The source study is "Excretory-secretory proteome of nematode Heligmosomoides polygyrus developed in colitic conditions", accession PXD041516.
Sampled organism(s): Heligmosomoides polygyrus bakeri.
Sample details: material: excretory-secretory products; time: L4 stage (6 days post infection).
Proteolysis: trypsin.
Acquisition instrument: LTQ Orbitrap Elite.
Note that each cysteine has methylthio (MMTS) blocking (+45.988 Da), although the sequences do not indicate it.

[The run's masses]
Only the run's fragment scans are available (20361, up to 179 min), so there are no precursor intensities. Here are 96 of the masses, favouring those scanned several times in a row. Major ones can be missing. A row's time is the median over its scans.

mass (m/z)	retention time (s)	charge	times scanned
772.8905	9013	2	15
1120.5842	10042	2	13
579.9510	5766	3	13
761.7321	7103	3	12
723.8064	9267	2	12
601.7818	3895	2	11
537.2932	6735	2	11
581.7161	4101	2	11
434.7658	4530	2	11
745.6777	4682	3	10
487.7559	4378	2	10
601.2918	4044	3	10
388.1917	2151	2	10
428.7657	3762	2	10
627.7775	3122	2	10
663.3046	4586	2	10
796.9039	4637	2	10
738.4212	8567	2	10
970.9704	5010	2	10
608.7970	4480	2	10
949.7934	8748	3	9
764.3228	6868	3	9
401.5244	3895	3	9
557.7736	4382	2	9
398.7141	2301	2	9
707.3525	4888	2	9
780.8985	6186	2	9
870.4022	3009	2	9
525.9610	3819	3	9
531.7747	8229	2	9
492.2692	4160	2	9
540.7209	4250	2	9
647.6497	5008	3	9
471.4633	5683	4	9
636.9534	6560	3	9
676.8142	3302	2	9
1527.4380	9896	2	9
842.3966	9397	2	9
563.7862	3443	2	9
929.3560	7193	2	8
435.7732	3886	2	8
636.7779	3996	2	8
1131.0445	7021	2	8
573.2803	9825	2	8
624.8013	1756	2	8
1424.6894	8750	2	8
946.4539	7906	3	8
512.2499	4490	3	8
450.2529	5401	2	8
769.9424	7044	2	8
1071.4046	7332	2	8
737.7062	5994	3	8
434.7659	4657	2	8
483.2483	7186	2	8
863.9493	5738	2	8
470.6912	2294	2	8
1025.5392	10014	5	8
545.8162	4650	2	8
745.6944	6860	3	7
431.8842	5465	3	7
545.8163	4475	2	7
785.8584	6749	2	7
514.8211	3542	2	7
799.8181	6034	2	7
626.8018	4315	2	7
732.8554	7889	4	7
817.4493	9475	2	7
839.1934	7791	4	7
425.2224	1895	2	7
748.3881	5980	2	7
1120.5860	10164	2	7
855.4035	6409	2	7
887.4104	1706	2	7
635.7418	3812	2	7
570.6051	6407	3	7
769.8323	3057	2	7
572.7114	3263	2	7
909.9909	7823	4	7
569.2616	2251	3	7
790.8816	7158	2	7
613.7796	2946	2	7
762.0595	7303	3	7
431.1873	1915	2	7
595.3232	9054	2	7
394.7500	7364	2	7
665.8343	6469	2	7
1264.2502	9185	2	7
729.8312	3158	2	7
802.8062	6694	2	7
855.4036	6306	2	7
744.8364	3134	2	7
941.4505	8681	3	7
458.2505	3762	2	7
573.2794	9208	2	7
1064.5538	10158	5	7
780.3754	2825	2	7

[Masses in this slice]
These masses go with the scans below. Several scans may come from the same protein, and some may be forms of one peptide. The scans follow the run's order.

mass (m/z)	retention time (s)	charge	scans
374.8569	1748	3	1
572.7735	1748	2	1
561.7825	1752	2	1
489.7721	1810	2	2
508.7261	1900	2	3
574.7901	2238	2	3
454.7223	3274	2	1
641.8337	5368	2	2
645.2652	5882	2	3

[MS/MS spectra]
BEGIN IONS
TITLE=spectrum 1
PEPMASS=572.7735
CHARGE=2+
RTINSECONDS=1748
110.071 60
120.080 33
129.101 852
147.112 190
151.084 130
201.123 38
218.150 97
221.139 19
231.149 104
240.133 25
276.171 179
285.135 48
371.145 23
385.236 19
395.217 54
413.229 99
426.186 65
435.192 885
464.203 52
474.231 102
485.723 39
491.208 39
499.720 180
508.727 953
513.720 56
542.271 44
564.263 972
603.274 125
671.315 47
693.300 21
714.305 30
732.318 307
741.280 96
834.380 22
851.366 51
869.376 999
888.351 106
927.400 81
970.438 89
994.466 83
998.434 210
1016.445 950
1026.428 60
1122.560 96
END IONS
Fragment ions: none made
First choice: no confident match

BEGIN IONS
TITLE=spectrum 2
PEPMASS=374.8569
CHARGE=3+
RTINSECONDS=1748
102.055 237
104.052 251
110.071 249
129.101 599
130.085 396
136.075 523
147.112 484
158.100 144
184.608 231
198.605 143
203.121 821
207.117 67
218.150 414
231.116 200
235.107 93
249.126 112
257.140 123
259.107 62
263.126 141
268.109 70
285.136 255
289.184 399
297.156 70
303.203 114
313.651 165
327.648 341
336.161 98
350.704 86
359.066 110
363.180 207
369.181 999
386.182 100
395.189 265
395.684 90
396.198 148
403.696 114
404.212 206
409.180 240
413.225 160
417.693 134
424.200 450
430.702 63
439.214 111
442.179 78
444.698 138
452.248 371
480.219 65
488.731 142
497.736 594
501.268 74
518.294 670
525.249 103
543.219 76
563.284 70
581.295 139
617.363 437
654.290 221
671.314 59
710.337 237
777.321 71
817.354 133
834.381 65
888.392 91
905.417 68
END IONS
Fragment ions: y1 +K (147.112), y2 +A (218.150), y3 +A (289.184), y4 +Y (452.248), y5 +E (581.295), y6 +E (710.337), y7++ +H (424.200), y8++ +F (497.736), b3 +KFH (413.225), b3++ (207.117), b5 +EE (671.314), b5++ (336.161), b6 +Y (834.381), b6++ (417.693), b7 +A (905.417), b8++ +A (488.731), y1-H2O (129.101), y1-NH3 (130.085), y5-H2O (563.284), b3-NH3++ (198.605), b4-NH3 (525.249), b4-NH3++ (263.126), b5-NH3 (654.290), b5-NH3++ (327.648), b6-NH3 (817.354), b6-NH3++ (409.180), b7-NH3 (888.392), b7-NH3++ (444.698), b8-NH3++ (480.219), precursor-NH3+++ (369.181), internal YA (235.107), internal FH-CO (257.140), internal FH (285.136), internal FHEE (543.219), imm. E (102.055), imm. H (110.071), imm. Y (136.075)
First choice: KFHEEYAAK
Match confidence: secure, 99%
Source protein: SnoaL-like domain-containing protein (HPBE_LOCUS351, A0A183F2I9)

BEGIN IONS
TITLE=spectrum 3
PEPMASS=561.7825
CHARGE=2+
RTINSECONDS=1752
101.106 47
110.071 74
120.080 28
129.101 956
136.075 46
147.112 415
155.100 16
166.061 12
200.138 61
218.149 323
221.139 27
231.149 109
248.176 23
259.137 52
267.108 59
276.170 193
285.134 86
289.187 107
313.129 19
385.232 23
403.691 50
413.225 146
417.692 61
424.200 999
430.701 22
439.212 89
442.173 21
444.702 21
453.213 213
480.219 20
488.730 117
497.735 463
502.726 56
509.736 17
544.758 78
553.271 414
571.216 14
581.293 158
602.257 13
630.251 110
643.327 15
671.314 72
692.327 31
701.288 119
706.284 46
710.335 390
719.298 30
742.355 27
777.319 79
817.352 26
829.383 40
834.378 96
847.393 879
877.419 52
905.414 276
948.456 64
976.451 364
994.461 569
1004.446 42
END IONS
Same neutral mass as scan 2, at another charge and at about the same time. Shared peaks include that scan's b8++, y1, y2, y3, y5, y6, y7++ and y8++.
Fragment ions: y1 +K (147.112), y2 +A (218.149), y3 +A (289.187), y5 +EY (581.293), y6 +E (710.335), y7 +H (847.393), y7++ (424.200), y8 +F (994.461), y8++ (497.735), b2 +KF (276.170), b3 +H (413.225), b5 +EE (671.314), b6 +Y (834.378), b6++ (417.692), b7 +A (905.414), b7++ (453.213), b8 +A (976.451), b8++ (488.730), y1-H2O (129.101), y2-H2O (200.138), y6-H2O (692.327), y7-H2O (829.383), b6-NH3 (817.352), b7-NH3++ (444.702), b8-NH3++ (480.219), a1 (101.106), a2 (248.176), a3 (385.232), a7 (877.419), a8 (948.456), precursor-NH3++ (553.271), internal HE (267.108), internal FH (285.134), imm. H (110.071), imm. F (120.080), imm. Y (136.075)
First choice: KFHEEYAAK
Match confidence: secure, 99%
Source protein: SnoaL-like domain-containing protein (HPBE_LOCUS351, A0A183F2I9)

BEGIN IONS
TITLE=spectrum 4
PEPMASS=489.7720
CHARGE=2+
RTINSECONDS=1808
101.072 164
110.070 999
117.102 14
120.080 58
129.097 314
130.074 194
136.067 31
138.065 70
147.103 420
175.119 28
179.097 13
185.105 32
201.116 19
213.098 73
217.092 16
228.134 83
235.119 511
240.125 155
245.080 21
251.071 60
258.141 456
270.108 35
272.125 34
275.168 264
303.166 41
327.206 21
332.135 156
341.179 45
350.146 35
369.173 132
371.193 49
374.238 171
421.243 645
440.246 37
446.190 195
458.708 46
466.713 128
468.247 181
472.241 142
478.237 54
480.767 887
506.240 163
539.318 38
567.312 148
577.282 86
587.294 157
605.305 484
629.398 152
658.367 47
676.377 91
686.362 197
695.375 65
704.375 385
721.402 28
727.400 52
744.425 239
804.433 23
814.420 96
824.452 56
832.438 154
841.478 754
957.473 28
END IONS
Fragment ions: y3 +VQK (374.238), y6 +GVV (629.398), y7 +D (744.425), y8 +P (841.478), y8++ (421.243), b2 +HP (235.119), b3 +D (350.146), b5 +GV (506.240), b6 +V (605.305), b7 +V (704.375), b8 +Q (832.438), y7-NH3 (727.400), y8-NH3 (824.452), b3-H2O (332.135), b6-H2O (587.294), b7-H2O (686.362), b8-H2O (814.420), a7 (676.377), a8 (804.433), precursor-H2O++ (480.767), internal VQ (228.134), internal PDG (270.108), internal DGV (272.125), internal VVQ (327.206), internal DGVV (371.193), internal PDGVV (468.247), internal PDGVVV (567.312), imm. Q (101.072), imm. H (110.070)
First choice: HPDGVVVQK
Match confidence: secure, 99%
Source protein: SnoaL-like domain-containing protein (HPBE_LOCUS351, A0A183F2I9)

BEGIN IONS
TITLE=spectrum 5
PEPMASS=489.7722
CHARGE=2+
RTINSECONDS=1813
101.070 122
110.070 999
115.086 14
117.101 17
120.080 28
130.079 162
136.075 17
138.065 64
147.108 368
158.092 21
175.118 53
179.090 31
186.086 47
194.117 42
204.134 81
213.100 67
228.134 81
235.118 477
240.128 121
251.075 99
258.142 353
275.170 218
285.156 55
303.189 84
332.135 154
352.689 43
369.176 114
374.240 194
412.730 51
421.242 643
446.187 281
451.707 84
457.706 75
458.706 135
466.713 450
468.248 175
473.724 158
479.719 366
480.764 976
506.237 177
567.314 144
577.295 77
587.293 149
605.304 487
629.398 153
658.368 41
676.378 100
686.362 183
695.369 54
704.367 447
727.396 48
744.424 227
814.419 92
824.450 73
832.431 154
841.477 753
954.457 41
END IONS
Same precursor as scan 4 and at about the same time. The peaks in common include that scan's b6, b7, b8, y3, y6, y7, y8 and y8++.
Fragment ions: y2 +QK (275.170), y3 +V (374.240), y6 +GVV (629.398), y7 +D (744.424), y8 +P (841.477), y8++ (421.242), b2 +HP (235.118), b5 +DGV (506.237), b6 +V (605.304), b7 +V (704.367), b7++ (352.689), b8 +Q (832.431), y2-NH3 (258.142), y7-NH3 (727.396), y8-NH3 (824.450), y8-NH3++ (412.730), b3-H2O (332.135), b6-H2O (587.293), b7-H2O (686.362), b8-H2O (814.419), a7 (676.378), precursor-H2O++ (480.764), internal VQ (228.134), internal PDGV (369.176), internal PDGVV (468.248), internal PDGVVV (567.314), imm. Q (101.070), imm. H (110.070)
First choice: HPDGVVVQK
Match confidence: secure, 99%
Source protein: SnoaL-like domain-containing protein (HPBE_LOCUS351, A0A183F2I9)

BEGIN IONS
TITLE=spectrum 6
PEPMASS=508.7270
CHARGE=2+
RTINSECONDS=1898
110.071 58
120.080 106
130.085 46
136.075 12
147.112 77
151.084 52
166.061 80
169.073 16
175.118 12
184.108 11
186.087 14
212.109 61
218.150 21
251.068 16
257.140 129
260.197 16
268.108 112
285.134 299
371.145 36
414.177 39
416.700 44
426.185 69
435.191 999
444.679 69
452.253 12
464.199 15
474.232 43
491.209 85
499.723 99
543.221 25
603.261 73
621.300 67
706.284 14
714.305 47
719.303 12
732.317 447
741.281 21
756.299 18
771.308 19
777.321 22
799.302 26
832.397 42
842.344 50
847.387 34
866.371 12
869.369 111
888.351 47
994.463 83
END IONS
Fragment ions: none made
First choice: not identified

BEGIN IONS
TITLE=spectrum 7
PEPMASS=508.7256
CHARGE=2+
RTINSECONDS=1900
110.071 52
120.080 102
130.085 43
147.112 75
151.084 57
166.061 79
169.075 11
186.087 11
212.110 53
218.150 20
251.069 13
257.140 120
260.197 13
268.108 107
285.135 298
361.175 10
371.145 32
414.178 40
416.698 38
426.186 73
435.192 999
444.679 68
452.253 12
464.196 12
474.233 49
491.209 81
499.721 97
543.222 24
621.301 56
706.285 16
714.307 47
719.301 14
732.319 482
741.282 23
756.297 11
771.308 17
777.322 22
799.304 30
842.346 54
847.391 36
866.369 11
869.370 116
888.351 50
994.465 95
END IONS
Fragment ions: none made
First choice: unknown

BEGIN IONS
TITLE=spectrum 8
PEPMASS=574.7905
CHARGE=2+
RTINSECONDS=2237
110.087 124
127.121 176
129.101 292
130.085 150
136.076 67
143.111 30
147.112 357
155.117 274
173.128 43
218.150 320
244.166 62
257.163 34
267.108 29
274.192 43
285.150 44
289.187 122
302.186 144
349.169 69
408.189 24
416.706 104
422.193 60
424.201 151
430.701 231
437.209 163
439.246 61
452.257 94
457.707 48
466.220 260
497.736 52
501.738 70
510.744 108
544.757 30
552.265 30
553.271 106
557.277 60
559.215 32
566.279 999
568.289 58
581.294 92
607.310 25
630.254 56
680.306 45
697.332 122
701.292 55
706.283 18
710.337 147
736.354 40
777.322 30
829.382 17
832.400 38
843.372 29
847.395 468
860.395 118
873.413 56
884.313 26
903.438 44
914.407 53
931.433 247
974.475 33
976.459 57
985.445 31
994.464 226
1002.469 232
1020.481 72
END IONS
Relative to scan 3, the neutral mass is about 26.02 Da heavier. The peaks in common include scan 3's y2, y3, y5, y6, y7, y7++, y8 and y8++. Shifted by that mass, divided by the ion's charge: scan 3's b2 to 302.186, b3 to 439.246, b5 to 697.332, b6 to 860.395, b6++ to 430.701.
Fragment ions: y1 +K (147.112), y2 +A (218.150), y3 +A (289.187), y5 +EY (581.294), y6 +E (710.337), y7 +H (847.395), y7++ (424.201), y8 +F (994.464), y8++ (497.736), b1 +[+26.0157]-K (155.117), b2 +F (302.186), b3 +H (439.246), b4 +E (568.289), b5 +E (697.332), b5++ (349.169), b6 +Y (860.395), b6++ (430.701), b7 +A (931.433), b7++ (466.220), b8 +A (1002.469), b8++ (501.738), y1-H2O (129.101), y1-NH3 (130.085), y7-H2O (829.382), y8-H2O (976.459), b5-NH3 (680.306), b6-NH3 (843.372), b7-NH3 (914.407), b7-NH3++ (457.707), b8-NH3 (985.445), a1 (127.121), a2 (274.192), a6 (832.400), a7 (903.438), a8 (974.475), precursor-NH3++ (566.279), internal HE (267.108), internal HEEY (559.215), imm. Y (136.076)
First choice: [+26.0157]-KFHEEYAAK
Match confidence: probable, 90%
Source protein: SnoaL-like domain-containing protein (HPBE_LOCUS351, A0A183F2I9)

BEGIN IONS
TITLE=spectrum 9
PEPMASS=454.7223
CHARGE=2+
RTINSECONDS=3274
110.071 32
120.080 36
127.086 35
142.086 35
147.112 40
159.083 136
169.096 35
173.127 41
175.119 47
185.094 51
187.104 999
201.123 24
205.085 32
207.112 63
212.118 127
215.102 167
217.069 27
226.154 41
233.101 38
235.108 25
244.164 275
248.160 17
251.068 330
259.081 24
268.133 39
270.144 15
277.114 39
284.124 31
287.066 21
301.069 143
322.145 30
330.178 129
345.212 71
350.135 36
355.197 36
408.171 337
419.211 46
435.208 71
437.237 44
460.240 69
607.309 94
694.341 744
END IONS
Fragment ions: y1 +K (147.112), y2 +P (244.164), y3 +T (345.212), y4 +D (460.240), y5 +F (607.309), y6 +S (694.341), b2 +DV (215.102), y2-H2O (226.154), b3-H2O (284.124), a2 (187.104), internal SF-CO (207.112), internal SF (235.108), internal SFD (350.135), imm. F (120.080)
First choice: DVSFDTPK
Match confidence: secure, 99%
Source protein: SnoaL-like domain-containing protein (HPBE_LOCUS351, A0A183F2I9)

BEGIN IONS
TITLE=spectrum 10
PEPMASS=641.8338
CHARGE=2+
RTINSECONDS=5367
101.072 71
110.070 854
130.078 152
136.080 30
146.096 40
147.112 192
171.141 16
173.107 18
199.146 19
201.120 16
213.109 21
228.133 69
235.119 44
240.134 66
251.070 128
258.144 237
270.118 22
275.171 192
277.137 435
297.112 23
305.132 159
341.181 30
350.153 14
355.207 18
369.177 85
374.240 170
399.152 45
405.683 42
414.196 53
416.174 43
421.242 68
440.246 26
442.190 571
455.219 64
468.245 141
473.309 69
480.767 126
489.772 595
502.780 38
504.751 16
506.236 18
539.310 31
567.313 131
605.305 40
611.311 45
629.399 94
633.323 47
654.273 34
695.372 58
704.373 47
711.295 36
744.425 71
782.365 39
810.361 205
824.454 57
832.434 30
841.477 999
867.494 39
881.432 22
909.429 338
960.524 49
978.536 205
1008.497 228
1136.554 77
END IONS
Against scan 5, the neutral mass is about 304.12 Da heavier. The peaks in common include that scan's y2, y3, y6, y7, y8 and y8++. Shifted by that mass, divided by the ion's charge: scan 5's b5 to 810.361 (b7 here), b6 to 909.429 (b8 here), b7 to 1008.497 (b9 here), b7++ to 504.751 (b9++ here), b8 to 1136.554 (b10 here).
Fragment ions: y1 +K (147.112), y2 +Q (275.171), y3 +V (374.240), y4 +V (473.309), y6 +GV (629.399), y7 +D (744.425), y8 +P (841.477), y8++ (421.242), y9 +H (978.536), y9++ (489.772), b2 +[+26.0157]-FM (305.132), b3 +H (442.190), b5 +PD (654.273), b6 +G (711.295), b7 +V (810.361), b7++ (405.683), b8 +V (909.429), b8++ (455.219), b9 +V (1008.497), b9++ (504.751), b10 +Q (1136.554), y2-NH3 (258.144), y8-NH3 (824.454), y9-H2O (960.524), y9-H2O++ (480.767), a1 (146.096), a2 (277.137), a3 (414.196), a7 (782.365), a8 (881.432), precursor-NH3++ (633.323), internal VQ (228.133), internal HP (235.119), internal PDGV (369.177), internal PDGVV (468.245), internal PDGVVV (567.313), imm. Q (101.072), imm. H (110.070)
First choice: [+26.0157]-FMHPDGVVVQK
Match confidence: favoured, 75%
Source protein: SnoaL-like domain-containing protein (HPBE_LOCUS351, A0A183F2I9), if the peptide is right

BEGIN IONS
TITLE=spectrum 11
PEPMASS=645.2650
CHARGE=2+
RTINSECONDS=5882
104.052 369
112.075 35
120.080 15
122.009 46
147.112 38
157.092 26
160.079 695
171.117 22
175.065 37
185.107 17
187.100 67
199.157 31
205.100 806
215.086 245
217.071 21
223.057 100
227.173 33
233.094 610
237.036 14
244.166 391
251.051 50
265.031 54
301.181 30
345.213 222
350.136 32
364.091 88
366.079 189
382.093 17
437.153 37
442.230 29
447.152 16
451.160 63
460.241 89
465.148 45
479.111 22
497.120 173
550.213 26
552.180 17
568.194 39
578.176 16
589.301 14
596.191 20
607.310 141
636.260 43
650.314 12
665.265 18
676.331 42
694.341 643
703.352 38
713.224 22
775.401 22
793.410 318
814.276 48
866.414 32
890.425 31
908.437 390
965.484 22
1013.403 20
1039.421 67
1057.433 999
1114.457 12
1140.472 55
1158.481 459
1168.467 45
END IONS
Compared with scan 9, the neutral mass is about 381.09 Da heavier. Recurring here: scan 9's y1, y2, y3, y4, y5 and y6. Shifted by that mass: scan 9's b2 to 596.191 (b5 here).
Fragment ions: y1 +K (147.112), y2 +P (244.166), y3 +T (345.213), y4 +D (460.241), y5 +F (607.310), y6 +S (694.341), y7 +V (793.410), y8 +D (908.437), y9 +C (1057.433), y10 +T (1158.481), b2 +MT (233.094), b3 +C (382.093), b4 +D (497.120), b5 +V (596.191), y4-H2O (442.230), y5-H2O (589.301), y6-H2O (676.331), y7-H2O (775.401), y8-H2O (890.425), y9-H2O (1039.421), y10-H2O (1140.472), b2-H2O (215.086), b4-H2O (479.111), b5-H2O (578.176), a2 (205.100), a5 (568.194), precursor-H2O++ (636.260), internal TC-CO (223.057), internal CD-CO (237.036), internal TC (251.051), internal CD (265.031), internal SFD (350.136), internal TCD (366.079), internal TCDV (465.148), imm. M (104.052), imm. F (120.080)
First choice: MTCDVSFDTPK
Match confidence: secure, 99%
Source protein: SnoaL-like domain-containing protein (HPBE_LOCUS351, A0A183F2I9)

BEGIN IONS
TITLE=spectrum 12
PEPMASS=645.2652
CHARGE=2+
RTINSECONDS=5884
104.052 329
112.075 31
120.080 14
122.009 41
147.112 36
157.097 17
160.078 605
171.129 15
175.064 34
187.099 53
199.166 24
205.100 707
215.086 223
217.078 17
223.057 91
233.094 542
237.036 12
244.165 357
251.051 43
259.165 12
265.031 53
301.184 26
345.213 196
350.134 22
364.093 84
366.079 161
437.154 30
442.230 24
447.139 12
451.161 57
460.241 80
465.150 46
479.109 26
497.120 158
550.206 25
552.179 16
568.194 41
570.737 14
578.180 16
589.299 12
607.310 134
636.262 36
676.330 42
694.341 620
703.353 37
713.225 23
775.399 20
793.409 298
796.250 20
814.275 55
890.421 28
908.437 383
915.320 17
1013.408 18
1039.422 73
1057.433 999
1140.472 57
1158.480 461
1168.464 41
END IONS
Same precursor as scan 11 and at about the same time. Recurring here: scan 11's y3, y4, y5, y6, y7, y8, y9 and y10.
Fragment ions: y1 +K (147.112), y2 +P (244.165), y3 +T (345.213), y4 +D (460.241), y5 +F (607.310), y6 +S (694.341), y7 +V (793.409), y8 +D (908.437), y9 +C (1057.433), y10 +T (1158.480), b2 +MT (233.094), b4 +CD (497.120), y4-H2O (442.230), y5-H2O (589.299), y6-H2O (676.330), y7-H2O (775.399), y8-H2O (890.421), y9-H2O (1039.422), y10-H2O (1140.472), y10-H2O++ (570.737), b2-H2O (215.086), b4-H2O (479.109), b5-H2O (578.180), a2 (205.100), precursor-H2O++ (636.262), internal TC-CO (223.057), internal CD-CO (237.036), internal TC (251.051), internal CD (265.031), internal SFD (350.134), internal TCD (366.079), internal TCDV (465.150), imm. M (104.052), imm. F (120.080)
First choice: MTCDVSFDTPK
Match confidence: secure, 99%
Source protein: SnoaL-like domain-containing protein (HPBE_LOCUS351, A0A183F2I9)

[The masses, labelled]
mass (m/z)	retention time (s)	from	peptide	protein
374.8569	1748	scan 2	KFHEEYAAK	SnoaL-like domain-containing protein (A0A183F2I9)
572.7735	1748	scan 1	no label	-
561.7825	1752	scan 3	KFHEEYAAK	SnoaL-like domain-containing protein (A0A183F2I9)
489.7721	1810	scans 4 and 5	HPDGVVVQK	SnoaL-like domain-containing protein (A0A183F2I9)
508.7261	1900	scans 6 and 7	no label	-
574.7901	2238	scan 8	[+26.0157]-KFHEEYAAK	SnoaL-like domain-containing protein (A0A183F2I9)
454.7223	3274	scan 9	DVSFDTPK	SnoaL-like domain-containing protein (A0A183F2I9)
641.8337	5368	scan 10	[+26.0157]-FMHPDGVVVQK (uncertain)	SnoaL-like domain-containing protein (A0A183F2I9), if the peptide is right
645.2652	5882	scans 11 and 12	MTCDVSFDTPK	SnoaL-like domain-containing protein (A0A183F2I9)

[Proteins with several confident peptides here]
- Scans 2, 3, 4, 5, 8, 9, 11 and 12: 4 peptides of SnoaL-like domain-containing protein (HPBE_LOCUS351, A0A183F2I9). These scans cover residues 45-53, 74-82 and 110-120 of its 151 residues. Scan 10 may belong here too.